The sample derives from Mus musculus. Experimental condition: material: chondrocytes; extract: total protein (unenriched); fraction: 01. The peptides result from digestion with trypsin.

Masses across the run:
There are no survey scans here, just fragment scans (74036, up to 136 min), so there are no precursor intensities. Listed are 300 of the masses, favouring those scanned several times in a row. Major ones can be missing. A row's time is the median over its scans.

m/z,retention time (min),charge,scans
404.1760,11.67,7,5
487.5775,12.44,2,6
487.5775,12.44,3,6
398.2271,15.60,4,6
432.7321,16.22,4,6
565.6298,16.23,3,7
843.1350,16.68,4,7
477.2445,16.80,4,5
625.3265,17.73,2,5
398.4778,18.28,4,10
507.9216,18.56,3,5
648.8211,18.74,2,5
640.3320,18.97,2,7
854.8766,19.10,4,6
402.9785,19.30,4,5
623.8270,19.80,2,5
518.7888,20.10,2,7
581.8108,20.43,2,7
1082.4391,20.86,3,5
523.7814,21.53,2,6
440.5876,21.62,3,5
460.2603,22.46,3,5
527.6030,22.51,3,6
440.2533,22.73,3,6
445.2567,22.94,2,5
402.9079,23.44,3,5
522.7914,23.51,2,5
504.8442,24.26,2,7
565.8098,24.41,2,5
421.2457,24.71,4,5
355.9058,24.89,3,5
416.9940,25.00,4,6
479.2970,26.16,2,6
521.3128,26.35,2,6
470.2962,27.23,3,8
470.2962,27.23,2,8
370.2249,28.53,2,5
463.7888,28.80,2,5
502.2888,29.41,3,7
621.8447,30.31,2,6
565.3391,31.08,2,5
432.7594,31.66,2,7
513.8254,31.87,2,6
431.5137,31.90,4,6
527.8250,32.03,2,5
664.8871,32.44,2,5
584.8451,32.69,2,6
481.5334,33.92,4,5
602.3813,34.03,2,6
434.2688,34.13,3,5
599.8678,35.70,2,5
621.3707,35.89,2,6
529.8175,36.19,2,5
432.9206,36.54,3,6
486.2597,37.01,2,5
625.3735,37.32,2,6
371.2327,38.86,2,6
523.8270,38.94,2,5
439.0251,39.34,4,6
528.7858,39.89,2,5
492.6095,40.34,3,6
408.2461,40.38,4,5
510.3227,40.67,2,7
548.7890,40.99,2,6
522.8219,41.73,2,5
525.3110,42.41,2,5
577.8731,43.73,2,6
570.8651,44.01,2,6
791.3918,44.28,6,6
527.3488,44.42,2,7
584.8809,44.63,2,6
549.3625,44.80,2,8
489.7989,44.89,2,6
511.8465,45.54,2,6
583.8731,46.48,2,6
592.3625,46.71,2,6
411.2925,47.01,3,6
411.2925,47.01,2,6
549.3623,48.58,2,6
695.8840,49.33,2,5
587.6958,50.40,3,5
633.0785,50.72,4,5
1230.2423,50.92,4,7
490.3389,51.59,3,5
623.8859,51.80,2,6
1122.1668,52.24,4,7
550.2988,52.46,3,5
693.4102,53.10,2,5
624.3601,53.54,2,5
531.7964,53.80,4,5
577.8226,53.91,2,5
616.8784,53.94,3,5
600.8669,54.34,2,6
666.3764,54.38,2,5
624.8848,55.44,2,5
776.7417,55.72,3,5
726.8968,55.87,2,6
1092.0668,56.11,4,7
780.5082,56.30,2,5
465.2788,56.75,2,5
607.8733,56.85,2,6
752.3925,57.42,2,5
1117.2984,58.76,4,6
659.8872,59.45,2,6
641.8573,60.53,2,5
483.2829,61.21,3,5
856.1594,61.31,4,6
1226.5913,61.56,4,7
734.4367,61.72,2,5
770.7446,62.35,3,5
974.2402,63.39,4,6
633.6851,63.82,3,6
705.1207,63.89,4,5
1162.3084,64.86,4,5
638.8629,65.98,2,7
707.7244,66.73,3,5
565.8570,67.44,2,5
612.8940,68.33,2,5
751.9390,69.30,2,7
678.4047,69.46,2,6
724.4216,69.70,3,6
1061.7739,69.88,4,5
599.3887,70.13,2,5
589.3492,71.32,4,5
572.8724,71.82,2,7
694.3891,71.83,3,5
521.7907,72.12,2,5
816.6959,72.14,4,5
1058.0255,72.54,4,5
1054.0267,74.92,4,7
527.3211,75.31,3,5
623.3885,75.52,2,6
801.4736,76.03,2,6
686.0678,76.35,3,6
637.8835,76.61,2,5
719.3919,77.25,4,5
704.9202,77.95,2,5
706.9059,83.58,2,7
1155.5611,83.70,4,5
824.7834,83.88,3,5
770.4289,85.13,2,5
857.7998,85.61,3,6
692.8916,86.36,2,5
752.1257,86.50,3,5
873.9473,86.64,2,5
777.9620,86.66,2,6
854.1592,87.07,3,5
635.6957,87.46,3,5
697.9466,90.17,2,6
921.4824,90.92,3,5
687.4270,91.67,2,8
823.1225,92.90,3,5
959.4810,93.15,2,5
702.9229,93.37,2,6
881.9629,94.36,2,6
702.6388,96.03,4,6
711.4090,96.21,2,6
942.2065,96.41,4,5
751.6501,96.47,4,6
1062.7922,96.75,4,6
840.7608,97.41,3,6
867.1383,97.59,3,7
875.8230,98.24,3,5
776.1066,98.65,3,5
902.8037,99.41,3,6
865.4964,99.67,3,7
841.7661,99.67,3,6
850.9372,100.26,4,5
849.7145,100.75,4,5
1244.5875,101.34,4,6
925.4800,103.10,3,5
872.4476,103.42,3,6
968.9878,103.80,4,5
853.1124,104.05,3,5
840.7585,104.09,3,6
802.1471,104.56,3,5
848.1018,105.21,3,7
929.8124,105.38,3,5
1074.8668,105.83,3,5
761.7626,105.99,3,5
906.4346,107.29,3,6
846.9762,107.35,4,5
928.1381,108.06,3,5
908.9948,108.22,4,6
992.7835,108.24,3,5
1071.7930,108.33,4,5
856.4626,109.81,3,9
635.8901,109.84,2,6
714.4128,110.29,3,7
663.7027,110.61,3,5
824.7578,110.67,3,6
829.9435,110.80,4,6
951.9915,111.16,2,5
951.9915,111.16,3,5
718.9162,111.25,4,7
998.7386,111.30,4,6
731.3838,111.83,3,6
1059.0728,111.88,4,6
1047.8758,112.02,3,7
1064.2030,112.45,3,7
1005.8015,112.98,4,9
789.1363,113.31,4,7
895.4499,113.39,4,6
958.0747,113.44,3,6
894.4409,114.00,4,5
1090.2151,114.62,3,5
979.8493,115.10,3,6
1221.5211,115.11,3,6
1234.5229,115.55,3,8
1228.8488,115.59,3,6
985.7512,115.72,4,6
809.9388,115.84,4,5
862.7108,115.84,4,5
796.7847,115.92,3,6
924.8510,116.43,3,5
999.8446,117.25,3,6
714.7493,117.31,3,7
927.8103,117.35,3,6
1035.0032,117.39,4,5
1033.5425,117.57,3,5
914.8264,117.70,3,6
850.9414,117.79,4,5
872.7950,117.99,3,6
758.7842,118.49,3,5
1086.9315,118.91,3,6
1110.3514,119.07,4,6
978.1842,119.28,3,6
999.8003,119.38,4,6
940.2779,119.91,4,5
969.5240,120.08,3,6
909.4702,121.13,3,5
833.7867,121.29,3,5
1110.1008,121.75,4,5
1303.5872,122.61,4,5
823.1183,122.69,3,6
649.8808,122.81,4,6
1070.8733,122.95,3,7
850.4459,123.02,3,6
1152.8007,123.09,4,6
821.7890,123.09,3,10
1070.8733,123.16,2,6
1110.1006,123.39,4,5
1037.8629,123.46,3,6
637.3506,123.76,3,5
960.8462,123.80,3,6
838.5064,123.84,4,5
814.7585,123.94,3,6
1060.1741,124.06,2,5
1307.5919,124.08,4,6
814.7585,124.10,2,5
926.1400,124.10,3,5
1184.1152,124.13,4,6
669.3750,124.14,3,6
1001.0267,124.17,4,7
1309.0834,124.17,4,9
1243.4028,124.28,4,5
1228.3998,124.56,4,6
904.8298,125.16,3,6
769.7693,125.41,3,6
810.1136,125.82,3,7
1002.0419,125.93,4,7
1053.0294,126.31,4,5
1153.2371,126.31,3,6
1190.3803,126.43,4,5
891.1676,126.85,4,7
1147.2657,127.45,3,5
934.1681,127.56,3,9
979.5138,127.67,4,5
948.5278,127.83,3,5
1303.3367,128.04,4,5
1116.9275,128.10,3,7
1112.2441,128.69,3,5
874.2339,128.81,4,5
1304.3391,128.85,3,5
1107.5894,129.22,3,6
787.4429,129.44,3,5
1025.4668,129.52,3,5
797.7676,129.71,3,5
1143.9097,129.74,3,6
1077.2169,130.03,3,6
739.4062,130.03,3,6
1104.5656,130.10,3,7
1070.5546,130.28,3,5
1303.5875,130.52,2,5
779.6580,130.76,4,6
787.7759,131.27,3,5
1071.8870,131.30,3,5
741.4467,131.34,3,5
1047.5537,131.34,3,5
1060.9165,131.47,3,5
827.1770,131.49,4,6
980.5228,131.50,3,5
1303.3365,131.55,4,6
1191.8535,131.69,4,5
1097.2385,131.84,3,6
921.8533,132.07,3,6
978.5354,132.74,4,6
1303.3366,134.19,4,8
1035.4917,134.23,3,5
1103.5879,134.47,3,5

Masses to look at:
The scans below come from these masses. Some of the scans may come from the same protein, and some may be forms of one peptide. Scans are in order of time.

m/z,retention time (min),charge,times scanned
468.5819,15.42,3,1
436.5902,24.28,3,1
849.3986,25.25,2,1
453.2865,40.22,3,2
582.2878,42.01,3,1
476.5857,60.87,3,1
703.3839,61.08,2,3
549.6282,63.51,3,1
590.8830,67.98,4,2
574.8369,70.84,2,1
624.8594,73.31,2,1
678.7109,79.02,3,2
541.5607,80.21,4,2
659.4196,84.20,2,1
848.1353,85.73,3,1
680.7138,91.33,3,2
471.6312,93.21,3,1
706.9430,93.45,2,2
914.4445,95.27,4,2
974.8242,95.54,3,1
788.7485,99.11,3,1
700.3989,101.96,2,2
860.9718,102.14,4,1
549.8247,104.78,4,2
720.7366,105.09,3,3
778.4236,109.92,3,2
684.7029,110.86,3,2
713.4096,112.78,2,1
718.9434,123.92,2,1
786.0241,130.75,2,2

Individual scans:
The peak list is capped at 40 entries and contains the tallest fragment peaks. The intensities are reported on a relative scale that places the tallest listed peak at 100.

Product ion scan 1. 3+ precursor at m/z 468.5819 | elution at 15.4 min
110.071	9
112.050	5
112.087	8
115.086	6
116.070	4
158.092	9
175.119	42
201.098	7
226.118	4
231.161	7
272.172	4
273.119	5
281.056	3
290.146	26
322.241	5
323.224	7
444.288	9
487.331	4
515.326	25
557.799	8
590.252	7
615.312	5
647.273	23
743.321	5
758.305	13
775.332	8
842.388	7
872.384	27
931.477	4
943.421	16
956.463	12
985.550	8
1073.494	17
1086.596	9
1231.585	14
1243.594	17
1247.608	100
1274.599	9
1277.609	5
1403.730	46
Call: (tmtpro)-RAPQGGGGEDR (very strong)
Explained peaks: 112.087 is Imm-R-NH3 | 158.092 is y_1-NH3 | 175.119 is y_1 | 226.118 is int. PQ | 231.161 is b_1^2 | 273.119 is y_2-NH3 | 290.146 is y_2 | 515.326 is b_2-NH3 | 557.799 is b_9^2 | 590.252 is y_6 | 615.312 is b_10^2 | 647.273 is y_7 | 758.305 is y_8-NH3 | 775.332 is y_8 | 872.384 is y_9 | 943.421 is y_10 | 985.550 is b_8 | 1403.730 is prec

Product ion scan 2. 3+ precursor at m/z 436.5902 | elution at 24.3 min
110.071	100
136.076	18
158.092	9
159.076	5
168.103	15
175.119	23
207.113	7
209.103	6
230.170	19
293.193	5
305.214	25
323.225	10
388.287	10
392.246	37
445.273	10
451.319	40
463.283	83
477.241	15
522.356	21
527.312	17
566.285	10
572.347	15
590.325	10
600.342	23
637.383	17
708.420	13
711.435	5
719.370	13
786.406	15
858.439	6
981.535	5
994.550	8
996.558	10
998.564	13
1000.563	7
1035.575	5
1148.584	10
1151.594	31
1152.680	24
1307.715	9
Call: (tmtpro)-GTHAGEK(tmtpro) (strong)
Explained peaks: 110.071 is Imm-H | 209.103 is int. HA | 305.214 is tag ion | 445.273 is b_2-H2O | 451.319 is y_1 | 463.283 is b_2 | 572.347 is a_3 | 600.342 is b_3 | 637.383 is y_3 | 708.420 is y_4

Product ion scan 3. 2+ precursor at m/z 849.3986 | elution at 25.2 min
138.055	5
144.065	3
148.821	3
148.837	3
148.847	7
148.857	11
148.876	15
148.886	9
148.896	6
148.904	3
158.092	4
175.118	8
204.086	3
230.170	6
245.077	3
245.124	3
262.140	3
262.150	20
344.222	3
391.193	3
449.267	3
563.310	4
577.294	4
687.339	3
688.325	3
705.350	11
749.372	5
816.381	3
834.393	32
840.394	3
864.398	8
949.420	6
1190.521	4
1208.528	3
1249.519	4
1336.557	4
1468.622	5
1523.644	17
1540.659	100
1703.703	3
Call: (tmtpro)-GSGGGEDEQSVESR (very strong)
Explained peaks: 158.092 is y_1-NH3 | 175.118 is y_1 | 245.124 is y_2-NH3 | 262.150 is y_2 | 391.193 is y_3 | 449.267 is b_2 | 563.310 is b_4 | 577.294 is y_5 | 687.339 is y_6-H2O | 688.325 is y_6-NH3 | 705.350 is y_6 | 749.372 is b_6 | 816.381 is y_7-H2O | 834.393 is y_7 | 840.394 is prec-H2O^2 | 864.398 is b_7 | 949.420 is y_8 | 1190.521 is b_10-H2O | 1208.528 is b_10 | 1249.519 is y_12 | 1336.557 is y_13

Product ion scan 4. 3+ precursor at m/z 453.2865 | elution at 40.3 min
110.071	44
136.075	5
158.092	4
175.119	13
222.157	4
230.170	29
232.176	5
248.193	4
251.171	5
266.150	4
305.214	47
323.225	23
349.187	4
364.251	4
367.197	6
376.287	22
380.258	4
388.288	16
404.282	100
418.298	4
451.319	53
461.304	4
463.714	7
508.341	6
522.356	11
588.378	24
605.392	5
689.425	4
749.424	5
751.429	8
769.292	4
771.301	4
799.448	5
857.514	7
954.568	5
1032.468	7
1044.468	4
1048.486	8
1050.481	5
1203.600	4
Call: (tmtpro)-VPPATHK(tmtpro) (very strong)
Explained peaks: 110.071 is Imm-H | 266.150 is int. PPA | 305.214 is tag ion | 367.197 is int. PPAT | 376.287 is a_1 | 404.282 is b_1 | 451.319 is y_1 | 588.378 is y_2 | 689.425 is y_3 | 857.514 is y_5 | 954.568 is y_6

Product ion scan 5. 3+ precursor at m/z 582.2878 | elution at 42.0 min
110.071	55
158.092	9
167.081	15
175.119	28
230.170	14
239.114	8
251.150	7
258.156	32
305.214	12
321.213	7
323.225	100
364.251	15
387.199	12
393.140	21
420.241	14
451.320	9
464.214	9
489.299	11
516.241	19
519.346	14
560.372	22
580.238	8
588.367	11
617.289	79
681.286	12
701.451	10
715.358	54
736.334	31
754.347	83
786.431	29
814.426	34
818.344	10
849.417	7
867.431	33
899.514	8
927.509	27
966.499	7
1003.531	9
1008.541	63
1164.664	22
Call: (tmtpro)-Q(-nh3)DPSVLHTEEM(ox)R (moderate)
Explained peaks: 110.071 is Imm-H | 158.092 is y_1-NH3 | 175.119 is y_1 | 258.156 is y_2-CH4SO | 305.214 is tag ion | 387.199 is y_3-CH4SO | 516.241 is y_4-CH4SO | 580.238 is y_4 | 617.289 is y_5-CH4SO | 681.286 is y_5 | 715.358 is b_4 | 754.347 is y_6-CH4SO | 786.431 is a_5 | 814.426 is b_5 | 818.344 is y_6 | 867.431 is y_7-CH4SO | 899.514 is a_6 | 927.509 is b_6 | 966.499 is y_8-CH4SO

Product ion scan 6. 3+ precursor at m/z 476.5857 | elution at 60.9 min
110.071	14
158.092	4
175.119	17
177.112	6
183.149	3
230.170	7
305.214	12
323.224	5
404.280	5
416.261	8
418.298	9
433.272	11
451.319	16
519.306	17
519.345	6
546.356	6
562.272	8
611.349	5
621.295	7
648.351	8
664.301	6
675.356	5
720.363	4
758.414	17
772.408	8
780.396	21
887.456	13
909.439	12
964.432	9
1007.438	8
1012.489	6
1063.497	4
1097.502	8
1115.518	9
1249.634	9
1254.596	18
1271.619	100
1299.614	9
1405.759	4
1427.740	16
Call: (tmtpro)-VDEVGGEALGR with a sodium ion in place of a proton (+21.982 Da); the site is not settled (strong)
Explained peaks: 158.092 is y_1-NH3 | 175.119 is y_1 | 305.214 is tag ion | 404.280 is b_1 | 416.261 is y_4 | 519.306 is b_2 | 648.351 is b_3 | 664.301 is y_7-NH3 | 780.396 is y_8 | 909.439 is y_9 | 1007.438 is y_10-NH3 | 1012.489 is b_7 | 1427.740 is prec

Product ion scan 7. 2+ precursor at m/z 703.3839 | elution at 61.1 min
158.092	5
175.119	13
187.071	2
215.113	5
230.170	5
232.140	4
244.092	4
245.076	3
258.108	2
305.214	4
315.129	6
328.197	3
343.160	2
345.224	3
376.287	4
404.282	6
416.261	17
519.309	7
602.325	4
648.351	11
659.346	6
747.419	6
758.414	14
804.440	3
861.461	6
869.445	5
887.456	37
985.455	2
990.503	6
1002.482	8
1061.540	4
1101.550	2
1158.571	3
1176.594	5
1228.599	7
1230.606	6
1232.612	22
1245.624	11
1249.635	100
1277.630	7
Against scan 6, this peptide measures about 21.98 Da lighter. Shared peaks include that scan's b_1, b_2, b_3, y_1 and y_4. Shifted by that mass: that scan's b_7 to 990.503, y_8 to 758.414, y_9 to 887.456.
Call: (tmtpro)-VDEVGGEALGR (very strong)
Explained peaks: 158.092 is y_1-NH3 | 175.119 is y_1 | 187.071 is int. GE | 215.113 is y_2-NH3 | 232.140 is y_2 | 244.092 is int. GGE | 245.076 is int. DE | 258.108 is int. GEA | 305.214 is tag ion | 315.129 is int. GGEA | 328.197 is y_3-NH3 | 343.160 is int. EVGG | 345.224 is y_3 | 376.287 is a_1 | 404.282 is b_1 | 416.261 is y_4 | 519.309 is b_2 | 602.325 is y_6 | 648.351 is b_3 | 659.346 is y_7 | 747.419 is b_4 | 758.414 is y_8 | 804.440 is b_5 | 861.461 is b_6 | 869.445 is y_9-H2O | 887.456 is y_9 | 985.455 is y_10-NH3 | 990.503 is b_7 | 1002.482 is y_10 | 1061.540 is b_8

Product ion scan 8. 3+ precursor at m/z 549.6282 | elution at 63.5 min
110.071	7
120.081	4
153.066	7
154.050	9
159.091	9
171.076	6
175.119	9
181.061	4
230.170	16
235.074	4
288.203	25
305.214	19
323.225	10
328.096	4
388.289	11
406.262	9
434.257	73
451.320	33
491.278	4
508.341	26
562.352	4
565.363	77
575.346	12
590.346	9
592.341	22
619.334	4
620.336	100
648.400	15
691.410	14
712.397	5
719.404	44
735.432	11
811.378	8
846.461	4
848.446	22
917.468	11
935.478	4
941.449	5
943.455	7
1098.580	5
Call: (tmtpro)-EWVESM(ox)GGK(tmtpro) (very strong)
Explained peaks: 159.091 is Imm-W | 235.074 is int. SM(ox) | 305.214 is tag ion | 406.262 is a_1 | 434.257 is b_1 | 451.320 is y_1 | 508.341 is y_2 | 565.363 is y_3 | 592.341 is a_2 | 620.336 is b_2 | 648.400 is y_4-CH4SO | 691.410 is a_3 | 712.397 is y_4 | 719.404 is b_3 | 735.432 is y_5-CH4SO | 848.446 is b_4 | 917.468 is b_5-H2O | 935.478 is b_5

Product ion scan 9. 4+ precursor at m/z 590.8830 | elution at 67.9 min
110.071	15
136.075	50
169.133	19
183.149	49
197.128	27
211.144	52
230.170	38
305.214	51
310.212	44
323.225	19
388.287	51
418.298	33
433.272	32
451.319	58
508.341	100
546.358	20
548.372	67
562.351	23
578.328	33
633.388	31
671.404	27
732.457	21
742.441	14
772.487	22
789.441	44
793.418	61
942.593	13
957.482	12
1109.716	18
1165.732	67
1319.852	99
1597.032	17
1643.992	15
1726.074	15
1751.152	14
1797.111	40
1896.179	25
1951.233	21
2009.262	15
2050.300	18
Call: VPLVAEK(tmtpro)PLK(tmtpro)EPK(tmtpro) (very strong)
Explained peaks: 169.133 is a_2 | 197.128 is b_2 | 305.214 is tag ion | 310.212 is b_3 | 451.319 is y_1 | 546.358 is y_4-H2O^2 | 548.372 is y_2 | 633.388 is int. AEK(tmtpro) | 732.457 is int. VAEK(tmtpro) | 772.487 is int. EK(tmtpro)PL | 942.593 is int. PLVAEK(tmtpro) | 1109.716 is y_4 | 1319.852 is y_6

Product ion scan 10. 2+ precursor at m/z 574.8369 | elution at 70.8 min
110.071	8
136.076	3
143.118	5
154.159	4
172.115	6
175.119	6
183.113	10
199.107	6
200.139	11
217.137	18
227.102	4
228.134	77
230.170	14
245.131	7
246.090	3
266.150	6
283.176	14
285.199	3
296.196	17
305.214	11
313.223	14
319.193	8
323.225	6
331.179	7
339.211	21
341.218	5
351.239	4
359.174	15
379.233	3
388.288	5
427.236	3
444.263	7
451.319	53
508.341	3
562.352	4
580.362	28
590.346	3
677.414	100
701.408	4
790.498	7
Call: GGIMLPEK(tmtpro) (very strong)
Explained peaks: 199.107 is int. PE-CO | 200.139 is a_3 | 217.137 is int. IM-CO | 227.102 is int. PE | 228.134 is b_3 | 245.131 is int. IM | 305.214 is tag ion | 331.179 is a_4 | 359.174 is b_4 | 451.319 is y_1 | 562.352 is y_2-H2O | 580.362 is y_2 | 677.414 is y_3 | 790.498 is y_4

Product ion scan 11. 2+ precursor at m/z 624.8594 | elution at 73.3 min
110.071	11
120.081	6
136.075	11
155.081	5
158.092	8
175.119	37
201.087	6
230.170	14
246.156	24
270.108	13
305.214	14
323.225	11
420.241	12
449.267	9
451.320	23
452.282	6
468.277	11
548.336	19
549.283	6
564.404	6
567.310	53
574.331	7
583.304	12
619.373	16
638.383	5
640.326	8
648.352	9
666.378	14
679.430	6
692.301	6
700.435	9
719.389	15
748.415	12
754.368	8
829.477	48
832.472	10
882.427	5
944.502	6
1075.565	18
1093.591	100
Call: (tmtpro)-N(deam)EVALLER (very strong)
Explained peaks: 158.092 is y_1-NH3 | 175.119 is y_1 | 305.214 is tag ion | 420.241 is b_1 | 549.283 is b_2 | 648.352 is b_3 | 700.435 is y_6 | 719.389 is b_4 | 829.477 is y_7 | 832.472 is b_5

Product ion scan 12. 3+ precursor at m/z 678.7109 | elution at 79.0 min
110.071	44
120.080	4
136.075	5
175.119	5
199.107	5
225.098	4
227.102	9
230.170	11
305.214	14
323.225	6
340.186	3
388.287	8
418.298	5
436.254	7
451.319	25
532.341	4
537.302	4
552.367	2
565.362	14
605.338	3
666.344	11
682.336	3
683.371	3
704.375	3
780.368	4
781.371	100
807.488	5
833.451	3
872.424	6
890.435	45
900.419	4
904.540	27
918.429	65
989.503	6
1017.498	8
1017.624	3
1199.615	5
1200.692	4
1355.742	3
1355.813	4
Call: (tmtpro)-MTEDHVLPELNK(tmtpro) (very strong)
Explained peaks: 110.071 is Imm-H | 199.107 is int. PE-CO | 227.102 is int. PE | 305.214 is tag ion | 340.186 is int. LPE | 436.254 is b_1 | 451.319 is y_1 | 537.302 is b_2 | 565.362 is y_2 | 666.344 is b_3 | 781.371 is b_4 | 807.488 is y_4 | 890.435 is a_5 | 900.419 is b_5-H2O | 904.540 is y_5 | 918.429 is b_5 | 989.503 is a_6 | 1017.498 is b_6 | 1017.624 is y_6

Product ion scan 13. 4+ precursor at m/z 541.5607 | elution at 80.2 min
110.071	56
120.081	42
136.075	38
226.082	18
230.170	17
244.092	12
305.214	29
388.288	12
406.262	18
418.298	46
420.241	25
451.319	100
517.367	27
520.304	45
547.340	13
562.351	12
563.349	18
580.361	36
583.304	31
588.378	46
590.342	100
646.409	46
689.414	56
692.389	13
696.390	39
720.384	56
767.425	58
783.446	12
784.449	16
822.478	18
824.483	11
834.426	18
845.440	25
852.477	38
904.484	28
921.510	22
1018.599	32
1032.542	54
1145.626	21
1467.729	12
Call: (tmtpro)-DYLAHQIPVSFHK(tmtpro) (very strong)
Explained peaks: 110.071 is Imm-H | 120.081 is Imm-F | 136.075 is Imm-Y | 305.214 is tag ion | 420.241 is b_1 | 451.319 is y_1 | 583.304 is b_2 | 588.378 is y_2 | 696.390 is b_3 | 767.425 is b_4 | 822.478 is y_4 | 904.484 is b_5 | 1018.599 is y_6 | 1032.542 is b_6 | 1145.626 is b_7

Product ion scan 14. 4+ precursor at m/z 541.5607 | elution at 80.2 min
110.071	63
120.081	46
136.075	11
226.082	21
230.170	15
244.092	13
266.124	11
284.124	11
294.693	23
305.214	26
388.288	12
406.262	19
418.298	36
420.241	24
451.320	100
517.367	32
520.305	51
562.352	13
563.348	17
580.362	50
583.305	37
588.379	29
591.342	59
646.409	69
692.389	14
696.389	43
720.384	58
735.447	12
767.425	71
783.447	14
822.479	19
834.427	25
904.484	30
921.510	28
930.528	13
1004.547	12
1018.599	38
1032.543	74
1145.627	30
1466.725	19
Same precursor as scan 13 and at about the same time. Shared peaks include that scan's b_4, b_5, b_6, b_7, y_1, y_2, y_4 and y_6.
Call: (tmtpro)-DYLAHQIPVSFHK(tmtpro) (very strong)
Explained peaks: 110.071 is Imm-H | 120.081 is Imm-F | 136.075 is Imm-Y | 266.124 is int. HQ | 294.693 is y_2^2 | 305.214 is tag ion | 420.241 is b_1 | 451.320 is y_1 | 583.305 is b_2 | 588.379 is y_2 | 696.389 is b_3 | 735.447 is y_3 | 767.425 is b_4 | 822.479 is y_4 | 904.484 is b_5 | 1004.547 is a_6 | 1018.599 is y_6 | 1032.543 is b_6 | 1145.627 is b_7

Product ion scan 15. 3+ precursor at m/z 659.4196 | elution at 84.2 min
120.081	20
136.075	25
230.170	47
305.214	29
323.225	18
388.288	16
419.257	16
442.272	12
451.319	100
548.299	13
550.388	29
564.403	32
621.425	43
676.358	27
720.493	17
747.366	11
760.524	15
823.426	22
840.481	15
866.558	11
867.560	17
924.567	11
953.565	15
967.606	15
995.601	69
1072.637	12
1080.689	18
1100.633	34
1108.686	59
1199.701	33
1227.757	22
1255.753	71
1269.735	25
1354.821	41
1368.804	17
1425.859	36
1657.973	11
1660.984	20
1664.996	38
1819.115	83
Call: (tmtpro)-K(tmtpro)EEIFVAVK(tmtpro) via the M+1 peak (very strong)
Explained peaks: 120.081 is Imm-F | 305.214 is tag ion | 451.319 is y_1 | 550.388 is y_2 | 621.425 is y_3 | 720.493 is y_4 | 866.558 is b_2 | 867.560 is y_5 | 967.606 is a_3 | 995.601 is b_3 | 1080.689 is a_4 | 1108.686 is b_4 | 1227.757 is a_5 | 1255.753 is b_5 | 1354.821 is b_6 | 1425.859 is b_7

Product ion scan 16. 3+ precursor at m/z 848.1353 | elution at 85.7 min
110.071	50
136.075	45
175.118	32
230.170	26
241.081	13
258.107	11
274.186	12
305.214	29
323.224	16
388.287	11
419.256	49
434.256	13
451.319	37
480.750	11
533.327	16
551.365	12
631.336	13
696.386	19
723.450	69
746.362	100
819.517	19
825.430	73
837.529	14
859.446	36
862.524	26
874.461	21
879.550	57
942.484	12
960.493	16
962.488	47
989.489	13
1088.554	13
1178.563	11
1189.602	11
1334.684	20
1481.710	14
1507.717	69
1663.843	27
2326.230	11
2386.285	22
Call: (tmtpro)-MIMATNRPDTLDPALLRPGR (weak)
Explained peaks: 175.118 is y_1 | 305.214 is tag ion | 862.524 is y_8-NH3 | 879.550 is y_8 | 1334.684 is b_9 | 1663.843 is b_12

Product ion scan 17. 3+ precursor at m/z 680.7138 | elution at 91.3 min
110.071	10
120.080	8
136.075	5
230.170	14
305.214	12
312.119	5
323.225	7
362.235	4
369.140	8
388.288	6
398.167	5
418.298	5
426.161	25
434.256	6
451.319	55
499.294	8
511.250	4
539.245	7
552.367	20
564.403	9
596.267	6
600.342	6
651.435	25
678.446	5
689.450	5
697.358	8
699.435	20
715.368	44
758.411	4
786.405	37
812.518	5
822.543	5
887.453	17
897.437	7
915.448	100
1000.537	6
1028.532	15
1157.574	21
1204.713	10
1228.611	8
Call: (tmtpro)-GHTDAEIEAIFTK(tmtpro) (very strong)
Explained peaks: 110.071 is Imm-H | 120.080 is Imm-F | 305.214 is tag ion | 362.235 is b_1 | 451.319 is y_1 | 499.294 is b_2 | 552.367 is y_2 | 600.342 is b_3 | 697.358 is b_4-H2O | 699.435 is y_3 | 715.368 is b_4 | 758.411 is a_5 | 786.405 is b_5 | 812.518 is y_4 | 887.453 is a_6 | 897.437 is b_6-H2O | 915.448 is b_6 | 1000.537 is a_7 | 1028.532 is b_7 | 1157.574 is b_8 | 1228.611 is b_9

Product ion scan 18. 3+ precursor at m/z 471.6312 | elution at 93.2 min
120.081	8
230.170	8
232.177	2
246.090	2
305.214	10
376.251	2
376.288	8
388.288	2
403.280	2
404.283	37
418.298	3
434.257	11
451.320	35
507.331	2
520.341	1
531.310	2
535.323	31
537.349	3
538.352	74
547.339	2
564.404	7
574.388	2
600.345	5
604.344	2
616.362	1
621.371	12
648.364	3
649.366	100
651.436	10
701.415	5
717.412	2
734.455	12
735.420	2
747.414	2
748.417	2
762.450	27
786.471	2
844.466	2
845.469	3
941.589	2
Call: (tmtpro)-VMNLISK(tmtpro) (very strong)
Explained peaks: 246.090 is int. MN | 305.214 is tag ion | 376.288 is a_1 | 404.283 is b_1 | 451.320 is y_1 | 507.331 is a_2 | 520.341 is y_2-H2O | 535.323 is b_2 | 538.352 is y_2 | 621.371 is a_3 | 649.366 is b_3 | 651.436 is y_3 | 734.455 is a_4 | 762.450 is b_4

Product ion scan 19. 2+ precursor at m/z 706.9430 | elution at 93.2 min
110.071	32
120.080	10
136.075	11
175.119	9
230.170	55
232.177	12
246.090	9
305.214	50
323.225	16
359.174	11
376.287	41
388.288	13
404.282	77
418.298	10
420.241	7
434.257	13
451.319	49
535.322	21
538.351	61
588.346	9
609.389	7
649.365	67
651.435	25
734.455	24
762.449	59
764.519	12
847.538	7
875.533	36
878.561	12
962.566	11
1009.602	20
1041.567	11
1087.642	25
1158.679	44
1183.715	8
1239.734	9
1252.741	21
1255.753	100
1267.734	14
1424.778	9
The same neutral mass as scan 18, at another charge and at about the same time. Recurring here: that scan's b_1, b_2, b_3, b_4, y_1, y_2 and y_3.
Call: (tmtpro)-VMNLISK(tmtpro) (very strong)
Explained peaks: 246.090 is int. MN | 305.214 is tag ion | 359.174 is int. MNL | 376.287 is a_1 | 404.282 is b_1 | 451.319 is y_1 | 535.322 is b_2 | 538.351 is y_2 | 649.365 is b_3 | 651.435 is y_3 | 734.455 is a_4 | 762.449 is b_4 | 764.519 is y_4 | 847.538 is a_5 | 875.533 is b_5 | 878.561 is y_5 | 962.566 is b_6 | 1009.602 is y_6

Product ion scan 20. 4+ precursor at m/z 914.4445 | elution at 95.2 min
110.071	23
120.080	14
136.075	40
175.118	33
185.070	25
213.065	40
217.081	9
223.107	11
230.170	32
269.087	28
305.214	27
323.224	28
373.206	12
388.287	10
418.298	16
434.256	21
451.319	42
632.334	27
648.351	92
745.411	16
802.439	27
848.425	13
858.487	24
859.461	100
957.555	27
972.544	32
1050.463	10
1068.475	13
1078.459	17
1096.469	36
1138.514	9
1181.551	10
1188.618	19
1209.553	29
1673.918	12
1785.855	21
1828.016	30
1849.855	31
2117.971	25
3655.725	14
Call: (tmtpro)-EVDPLVYNM(ox)SHEDPGNVSYSEIGGLSEQIR (strong)
Explained peaks: 110.071 is Imm-H | 136.075 is Imm-Y | 175.118 is y_1 | 217.081 is int. SE | 305.214 is tag ion | 434.256 is b_1 | 632.334 is y_5 | 648.351 is b_3 | 802.439 is y_7 | 858.487 is b_5 | 859.461 is y_8 | 957.555 is b_6 | 972.544 is y_9 | 1188.618 is y_11 | 1785.855 is b_13-CH4SO | 1849.855 is b_13 | 2117.971 is b_16

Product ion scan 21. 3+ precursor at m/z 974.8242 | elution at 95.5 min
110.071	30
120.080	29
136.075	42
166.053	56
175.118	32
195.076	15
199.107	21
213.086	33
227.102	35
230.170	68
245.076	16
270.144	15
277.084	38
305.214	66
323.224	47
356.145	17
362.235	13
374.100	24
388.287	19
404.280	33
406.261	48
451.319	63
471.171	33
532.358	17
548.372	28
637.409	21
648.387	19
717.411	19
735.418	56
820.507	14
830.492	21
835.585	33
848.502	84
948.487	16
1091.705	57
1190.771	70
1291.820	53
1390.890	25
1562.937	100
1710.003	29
Call: (tmtpro)-VK(tmtpro)PSAVTVGDFPEEDYGLDEM(ox) (strong)
Explained peaks: 120.080 is Imm-F | 136.075 is Imm-Y | 166.053 is y_1 | 277.084 is y_2-H2O | 305.214 is tag ion | 356.145 is int. PEE | 404.280 is b_1 | 471.171 is int. PEED | 637.409 is b_7-H2O^2 | 1091.705 is b_5 | 1190.771 is b_6 | 1291.820 is b_7 | 1390.890 is b_8 | 1562.937 is b_10 | 1710.003 is b_11

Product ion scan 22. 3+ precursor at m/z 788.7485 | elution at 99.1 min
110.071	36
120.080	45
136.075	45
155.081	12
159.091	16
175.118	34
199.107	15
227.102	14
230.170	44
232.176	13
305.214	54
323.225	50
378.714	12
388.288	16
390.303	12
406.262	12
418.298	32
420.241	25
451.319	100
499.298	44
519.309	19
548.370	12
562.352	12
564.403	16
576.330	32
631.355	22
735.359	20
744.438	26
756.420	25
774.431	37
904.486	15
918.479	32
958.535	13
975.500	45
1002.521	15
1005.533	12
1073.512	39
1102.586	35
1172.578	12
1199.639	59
Call: (tmtpro)-DVGPTPMYPPTYLEPGIGR (very strong)
Explained peaks: 136.075 is Imm-Y | 175.118 is y_1 | 305.214 is tag ion | 420.241 is b_1 | 499.298 is y_5 | 519.309 is b_2 | 576.330 is b_3 | 756.420 is b_5-H2O | 774.431 is b_5 | 904.486 is y_8 | 1002.521 is b_7 | 1005.533 is y_9 | 1102.586 is y_10 | 1199.639 is y_11

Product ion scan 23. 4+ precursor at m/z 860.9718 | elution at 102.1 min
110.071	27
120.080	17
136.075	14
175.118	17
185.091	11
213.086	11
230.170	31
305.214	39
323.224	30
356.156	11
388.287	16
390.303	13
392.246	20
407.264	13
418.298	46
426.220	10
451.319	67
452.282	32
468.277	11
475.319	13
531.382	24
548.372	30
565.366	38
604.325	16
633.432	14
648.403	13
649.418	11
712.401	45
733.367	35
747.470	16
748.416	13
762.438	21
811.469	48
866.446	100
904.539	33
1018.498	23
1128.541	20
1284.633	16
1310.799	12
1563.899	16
Call: (tmtpro)-SPDEPSTPGTVVSSPSISTPPIVPDIQK(tmtpro) (strong)
Explained peaks: 305.214 is tag ion | 392.246 is b_1 | 407.264 is int. PPIV | 451.319 is y_1 | 604.325 is b_3 | 733.367 is b_4 | 904.539 is y_5 | 1018.498 is b_7 | 1310.799 is y_9
Probably co-isolated: (tmtpro)-FIM(ox)VPSGNMGVFDPTEIHNR, 3+, precursor 861.10. Ions: 175.118 is y_1 | 426.220 is y_3 | 565.366 is b_2 | 712.401 is b_3 | 811.469 is b_4 | 866.446 is y_7 | 1128.541 is y_9 | 1284.633 is y_11

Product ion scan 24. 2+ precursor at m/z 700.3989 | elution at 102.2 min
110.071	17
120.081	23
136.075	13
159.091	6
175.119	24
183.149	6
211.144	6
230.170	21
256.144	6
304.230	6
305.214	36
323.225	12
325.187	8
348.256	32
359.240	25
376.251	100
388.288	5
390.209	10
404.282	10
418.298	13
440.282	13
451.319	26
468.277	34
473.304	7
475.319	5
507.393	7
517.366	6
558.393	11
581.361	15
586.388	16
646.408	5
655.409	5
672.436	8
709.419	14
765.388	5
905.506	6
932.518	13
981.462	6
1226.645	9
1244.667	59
Call: (tmtpro)-YPTFIDALR (strong)
Explained peaks: 120.081 is Imm-F | 136.075 is Imm-Y | 175.119 is y_1 | 305.214 is tag ion | 359.240 is y_3 | 440.282 is a_1 | 468.277 is b_1 | 932.518 is y_8
Probably co-isolated: (tmtpro)-YIQPWESEFIDSQR, 3+, precursor 701.36. Ions: 390.209 is y_3 | 581.361 is b_2 | 709.419 is b_3 | 765.388 is y_6 | 981.462 is y_8

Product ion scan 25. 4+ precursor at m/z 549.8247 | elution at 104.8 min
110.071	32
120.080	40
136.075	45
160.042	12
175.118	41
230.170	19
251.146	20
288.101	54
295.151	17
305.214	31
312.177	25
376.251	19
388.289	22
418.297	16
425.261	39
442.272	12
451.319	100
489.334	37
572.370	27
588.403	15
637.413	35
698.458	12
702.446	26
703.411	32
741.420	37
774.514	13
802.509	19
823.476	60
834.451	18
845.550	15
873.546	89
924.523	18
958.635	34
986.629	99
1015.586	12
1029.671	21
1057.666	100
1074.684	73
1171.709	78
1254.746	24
Call: (tmtpro)-RDLIALANTTGEVLLHR (very strong)
Explained peaks: 110.071 is Imm-H | 175.118 is y_1 | 295.151 is y_2-NH3 | 305.214 is tag ion | 312.177 is y_2 | 425.261 is y_3 | 637.413 is y_5 | 774.514 is a_4 | 802.509 is b_4 | 823.476 is y_7 | 845.550 is a_5 | 873.546 is b_5 | 924.523 is y_8 | 958.635 is a_6 | 986.629 is b_6 | 1029.671 is a_7 | 1057.666 is b_7 | 1171.709 is b_8 | 1254.746 is b_9-H2O

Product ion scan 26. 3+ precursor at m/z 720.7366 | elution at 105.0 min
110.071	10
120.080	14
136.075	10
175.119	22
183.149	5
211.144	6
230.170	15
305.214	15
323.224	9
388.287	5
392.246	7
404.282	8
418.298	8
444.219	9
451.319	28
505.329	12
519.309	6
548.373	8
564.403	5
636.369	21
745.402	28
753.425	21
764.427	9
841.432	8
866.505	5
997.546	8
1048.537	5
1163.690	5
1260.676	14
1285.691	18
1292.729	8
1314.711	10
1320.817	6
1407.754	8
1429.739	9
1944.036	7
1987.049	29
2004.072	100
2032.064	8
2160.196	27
Call: (tmtpro)-VVLDDK(tmtpro)DYFLFR with a sodium ion in place of a proton (+21.982 Da) (unlocalised) (weak)
Explained peaks: 120.080 is Imm-F | 136.075 is Imm-Y | 175.119 is y_1 | 305.214 is tag ion | 404.282 is b_1 | 745.402 is y_5 | 1292.729 is y_7 | 1429.739 is y_8 | 2160.196 is prec

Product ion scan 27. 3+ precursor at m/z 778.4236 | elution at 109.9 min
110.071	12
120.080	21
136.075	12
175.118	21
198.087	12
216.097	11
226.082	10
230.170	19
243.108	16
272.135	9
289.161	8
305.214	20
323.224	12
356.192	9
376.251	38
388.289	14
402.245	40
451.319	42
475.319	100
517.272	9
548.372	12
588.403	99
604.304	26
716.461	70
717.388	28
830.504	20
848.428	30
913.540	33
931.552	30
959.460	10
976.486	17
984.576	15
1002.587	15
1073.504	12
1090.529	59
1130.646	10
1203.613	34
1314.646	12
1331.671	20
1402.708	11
Call: (tmtpro)-AVLQNTAQINQMLSDLNR (very strong)
Explained peaks: 175.118 is y_1 | 198.087 is int. NT-H2O | 216.097 is int. NT | 243.108 is int. QN | 272.135 is y_2-NH3 | 289.161 is y_2 | 305.214 is tag ion | 356.192 is int. LQN | 376.251 is b_1 | 402.245 is y_3 | 475.319 is b_2 | 517.272 is y_4 | 588.403 is b_3 | 604.304 is y_5 | 716.461 is b_4 | 717.388 is y_6 | 830.504 is b_5 | 848.428 is y_7 | 913.540 is b_6-H2O | 931.552 is b_6 | 959.460 is y_8-NH3 | 976.486 is y_8 | 984.576 is b_7-H2O | 1002.587 is b_7 | 1073.504 is y_9-NH3 | 1090.529 is y_9 | 1130.646 is b_8 | 1203.613 is y_10 | 1314.646 is y_11-NH3 | 1331.671 is y_11 | 1402.708 is y_12

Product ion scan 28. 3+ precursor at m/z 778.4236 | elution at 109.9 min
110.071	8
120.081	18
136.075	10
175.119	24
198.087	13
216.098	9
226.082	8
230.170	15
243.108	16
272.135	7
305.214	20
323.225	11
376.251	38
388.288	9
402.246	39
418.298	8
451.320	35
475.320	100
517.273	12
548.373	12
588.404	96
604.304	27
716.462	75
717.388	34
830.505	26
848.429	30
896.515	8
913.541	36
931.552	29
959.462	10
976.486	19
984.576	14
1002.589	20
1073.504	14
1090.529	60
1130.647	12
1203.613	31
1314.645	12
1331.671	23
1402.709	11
Same precursor as scan 27 and at about the same time. The peaks in common include that scan's y_5, y_6, y_7, y_8, y_9, y_10, y_11 and y_12.
Call: (tmtpro)-AVLQNTAQINQMLSDLNR (very strong)
Explained peaks: 175.119 is y_1 | 198.087 is int. NT-H2O | 216.098 is int. NT | 243.108 is int. QN | 272.135 is y_2-NH3 | 305.214 is tag ion | 376.251 is b_1 | 402.246 is y_3 | 475.320 is b_2 | 517.273 is y_4 | 588.404 is b_3 | 604.304 is y_5 | 716.462 is b_4 | 717.388 is y_6 | 830.505 is b_5 | 848.429 is y_7 | 913.541 is b_6-H2O | 931.552 is b_6 | 959.462 is y_8-NH3 | 976.486 is y_8 | 984.576 is b_7-H2O | 1002.589 is b_7 | 1073.504 is y_9-NH3 | 1090.529 is y_9 | 1130.647 is b_8 | 1203.613 is y_10 | 1314.645 is y_11-NH3 | 1331.671 is y_11 | 1402.709 is y_12

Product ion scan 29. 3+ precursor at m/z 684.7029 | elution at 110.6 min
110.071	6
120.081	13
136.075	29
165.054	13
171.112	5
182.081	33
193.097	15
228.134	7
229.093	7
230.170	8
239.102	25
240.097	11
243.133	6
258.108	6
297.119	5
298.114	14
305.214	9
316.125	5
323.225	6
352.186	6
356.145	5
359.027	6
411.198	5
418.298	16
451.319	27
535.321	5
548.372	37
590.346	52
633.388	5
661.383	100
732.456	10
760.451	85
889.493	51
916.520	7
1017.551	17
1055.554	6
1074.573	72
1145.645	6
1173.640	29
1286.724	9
Call: (tmtpro)-LGDAVEQGVINNSVLGY (very strong)
Explained peaks: 136.075 is Imm-Y | 171.112 is int. AV | 182.081 is y_1 | 228.134 is int. IN | 229.093 is int. NN | 239.102 is y_2 | 240.097 is int. EQ-H2O | 258.108 is int. EQ | 298.114 is int. NNS-H2O | 305.214 is tag ion | 316.125 is int. NNS | 352.186 is y_3 | 418.298 is b_1 | 590.346 is b_3 | 633.388 is a_4 | 661.383 is b_4 | 732.456 is a_5 | 760.451 is b_5 | 889.493 is b_6 | 1017.551 is b_7 | 1074.573 is b_8 | 1145.645 is a_9 | 1173.640 is b_9 | 1286.724 is b_10

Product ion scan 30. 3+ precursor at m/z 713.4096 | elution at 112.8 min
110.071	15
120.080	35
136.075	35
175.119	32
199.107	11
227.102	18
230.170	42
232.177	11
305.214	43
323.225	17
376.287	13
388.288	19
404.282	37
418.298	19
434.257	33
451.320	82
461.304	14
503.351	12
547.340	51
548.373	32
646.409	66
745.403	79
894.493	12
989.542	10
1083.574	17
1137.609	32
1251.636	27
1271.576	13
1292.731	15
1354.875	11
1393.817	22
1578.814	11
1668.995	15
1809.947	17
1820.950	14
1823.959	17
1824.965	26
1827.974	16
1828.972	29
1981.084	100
Call: (tmtpro)-VVLDDK(tmtpro)DYFLFR (strong)
Explained peaks: 120.080 is Imm-F | 136.075 is Imm-Y | 175.119 is y_1 | 305.214 is tag ion | 376.287 is a_1 | 404.282 is b_1 | 503.351 is b_2 | 745.403 is y_5 | 1292.731 is y_7 | 1393.817 is b_7

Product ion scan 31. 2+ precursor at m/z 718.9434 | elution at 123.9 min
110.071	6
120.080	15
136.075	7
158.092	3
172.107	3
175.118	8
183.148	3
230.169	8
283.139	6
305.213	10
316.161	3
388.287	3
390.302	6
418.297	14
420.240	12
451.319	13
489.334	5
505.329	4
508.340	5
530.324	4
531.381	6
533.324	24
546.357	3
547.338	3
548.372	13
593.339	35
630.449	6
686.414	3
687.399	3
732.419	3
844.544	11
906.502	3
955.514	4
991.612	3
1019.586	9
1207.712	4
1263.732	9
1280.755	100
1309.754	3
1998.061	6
Call: (tmtpro)-ILVVDFLTGR (very strong)
Explained peaks: 120.080 is Imm-F | 158.092 is y_1-NH3 | 175.118 is y_1 | 305.213 is tag ion | 316.161 is y_3-NH3 | 390.302 is a_1 | 418.297 is b_1 | 531.381 is b_2 | 593.339 is y_5 | 630.449 is b_3 | 844.544 is b_5 | 906.502 is y_8 | 991.612 is b_6 | 1019.586 is y_9

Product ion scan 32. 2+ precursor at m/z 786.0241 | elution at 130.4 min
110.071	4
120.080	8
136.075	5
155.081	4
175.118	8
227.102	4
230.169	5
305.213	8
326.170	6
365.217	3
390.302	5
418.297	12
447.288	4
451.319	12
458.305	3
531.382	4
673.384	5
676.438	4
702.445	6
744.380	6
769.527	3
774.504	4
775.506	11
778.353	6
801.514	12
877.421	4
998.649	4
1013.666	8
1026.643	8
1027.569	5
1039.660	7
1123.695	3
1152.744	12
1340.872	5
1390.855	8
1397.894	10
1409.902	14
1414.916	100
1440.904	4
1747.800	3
Call: (tmtpro)-LLGNVLVVVLAR via the M+1 peak (very strong)
Explained peaks: 175.118 is y_1 | 305.213 is tag ion | 390.302 is a_1 | 418.297 is b_1 | 458.305 is y_4 | 531.382 is b_2 | 702.445 is b_4 | 769.527 is y_7 | 801.514 is b_5 | 1013.666 is b_7 | 1039.660 is y_10 | 1152.744 is y_11

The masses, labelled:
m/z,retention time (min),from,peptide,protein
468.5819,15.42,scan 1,(tmtpro)-RAPQGGGGEDR,Exosc6
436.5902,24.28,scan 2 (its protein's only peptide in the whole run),(tmtpro)-GTHAGEK(tmtpro),Predicted gene 14322 (A2AW66) (rests on one peptide)
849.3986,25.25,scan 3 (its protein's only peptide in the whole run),(tmtpro)-GSGGGEDEQSVESR,Gpatch8 (rests on one peptide)
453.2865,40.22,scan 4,(tmtpro)-VPPATHK(tmtpro),St13
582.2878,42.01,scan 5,(tmtpro)-Q(-nh3)DPSVLHTEEM(ox)R (uncertain),"St13, if the peptide is right"
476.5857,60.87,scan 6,(tmtpro)-VDEVGGEALGR with a sodium ion in place of a proton (+21.982 Da) (unlocalised),"Hemoglobin fetal subunit beta (P02081) of Bos taurus (or a close relative), a contaminant"
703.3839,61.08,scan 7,(tmtpro)-VDEVGGEALGR,"Hemoglobin fetal subunit beta (P02081) of Bos taurus (or a close relative), a contaminant"
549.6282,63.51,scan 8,(tmtpro)-EWVESM(ox)GGK(tmtpro),St13
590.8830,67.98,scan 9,VPLVAEK(tmtpro)PLK(tmtpro)EPK(tmtpro),Gars1
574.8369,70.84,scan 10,GGIMLPEK(tmtpro),Hspe1
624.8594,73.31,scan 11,(tmtpro)-N(deam)EVALLER,M6pr
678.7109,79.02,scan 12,(tmtpro)-MTEDHVLPELNK(tmtpro),Anapc4
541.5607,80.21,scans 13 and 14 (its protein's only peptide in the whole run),(tmtpro)-DYLAHQIPVSFHK(tmtpro),B3glct (rests on one peptide)
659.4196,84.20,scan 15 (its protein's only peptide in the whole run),(tmtpro)-K(tmtpro)EEIFVAVK(tmtpro) via the M+1 peak,B3glct (rests on one peptide)
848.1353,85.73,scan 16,(tmtpro)-MIMATNRPDTLDPALLRPGR (uncertain),"Psmc6, if the peptide is right"
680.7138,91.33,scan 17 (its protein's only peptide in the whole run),(tmtpro)-GHTDAEIEAIFTK(tmtpro),Pkd2 (rests on one peptide)
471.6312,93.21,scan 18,(tmtpro)-VMNLISK(tmtpro),St13
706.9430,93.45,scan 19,(tmtpro)-VMNLISK(tmtpro),St13
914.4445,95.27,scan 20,(tmtpro)-EVDPLVYNM(ox)SHEDPGNVSYSEIGGLSEQIR,Psmc6
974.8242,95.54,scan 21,(tmtpro)-VK(tmtpro)PSAVTVGDFPEEDYGLDEM(ox),Tbcb
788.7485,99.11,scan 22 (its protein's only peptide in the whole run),(tmtpro)-DVGPTPMYPPTYLEPGIGR,Ldb1 (rests on one peptide)
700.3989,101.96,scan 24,(tmtpro)-YPTFIDALR,Pes1
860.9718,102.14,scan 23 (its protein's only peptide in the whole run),(tmtpro)-SPDEPSTPGTVVSSPSISTPPIVPDIQK(tmtpro),Pcf11 (rests on one peptide)
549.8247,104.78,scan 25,(tmtpro)-RDLIALANTTGEVLLHR,Anapc4
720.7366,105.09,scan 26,(tmtpro)-VVLDDK(tmtpro)DYFLFR with a sodium ion in place of a proton (+21.982 Da); the site is not settled (only a guess),"Hspe1, if the peptide is right"
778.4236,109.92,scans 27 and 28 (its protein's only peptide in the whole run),(tmtpro)-AVLQNTAQINQMLSDLNR,Rfx1 (rests on one peptide)
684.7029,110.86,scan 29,(tmtpro)-LGDAVEQGVINNSVLGY,Gars1
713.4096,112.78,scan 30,(tmtpro)-VVLDDK(tmtpro)DYFLFR,Hspe1
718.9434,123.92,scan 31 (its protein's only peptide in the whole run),(tmtpro)-ILVVDFLTGR,Ercc4 (rests on one peptide)
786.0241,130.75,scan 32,(tmtpro)-LLGNVLVVVLAR via the M+1 peak,"Hemoglobin fetal subunit beta (P02081) of Bos taurus (or a close relative), a contaminant"

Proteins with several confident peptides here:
- Scans 4, 8, 18 and 19: 3 peptides of Hsc70-interacting protein (St13, Q99L47). These scans cover residues 33-48 and 356-362 of its 371 residues. Scan 5 may belong here too.
- Scans 6, 7 and 32: 2 peptides of Hemoglobin fetal subunit beta (P02081, Bos taurus), a common contaminant. These scans cover residues 19-29 and 104-115 of its 145 residues.
- Scans 9 and 29: 2 peptides of Glycine--tRNA ligase (Gars1, Q9CZD3). These scans cover residues 382-398 and 468-480 of its 729 residues.
- Scans 10 and 30: 2 peptides of 10 kDa heat shock protein, mitochondrial (Hspe1, Q64433). These scans cover residues 29-36 and 81-92 of its 102 residues. Scan 26 may belong here too.
- Scans 12 and 25: 2 peptides of Anaphase-promoting complex subunit 4 (Anapc4, Q91W96). These scans cover residues 32-48 and 428-439 of its 807 residues.
- Scans 13, 14 and 15: 2 peptides of Beta-1,3-glucosyltransferase (B3glct, Q8BHT6). These scans cover residues 257-265 and 443-455 of its 489 residues.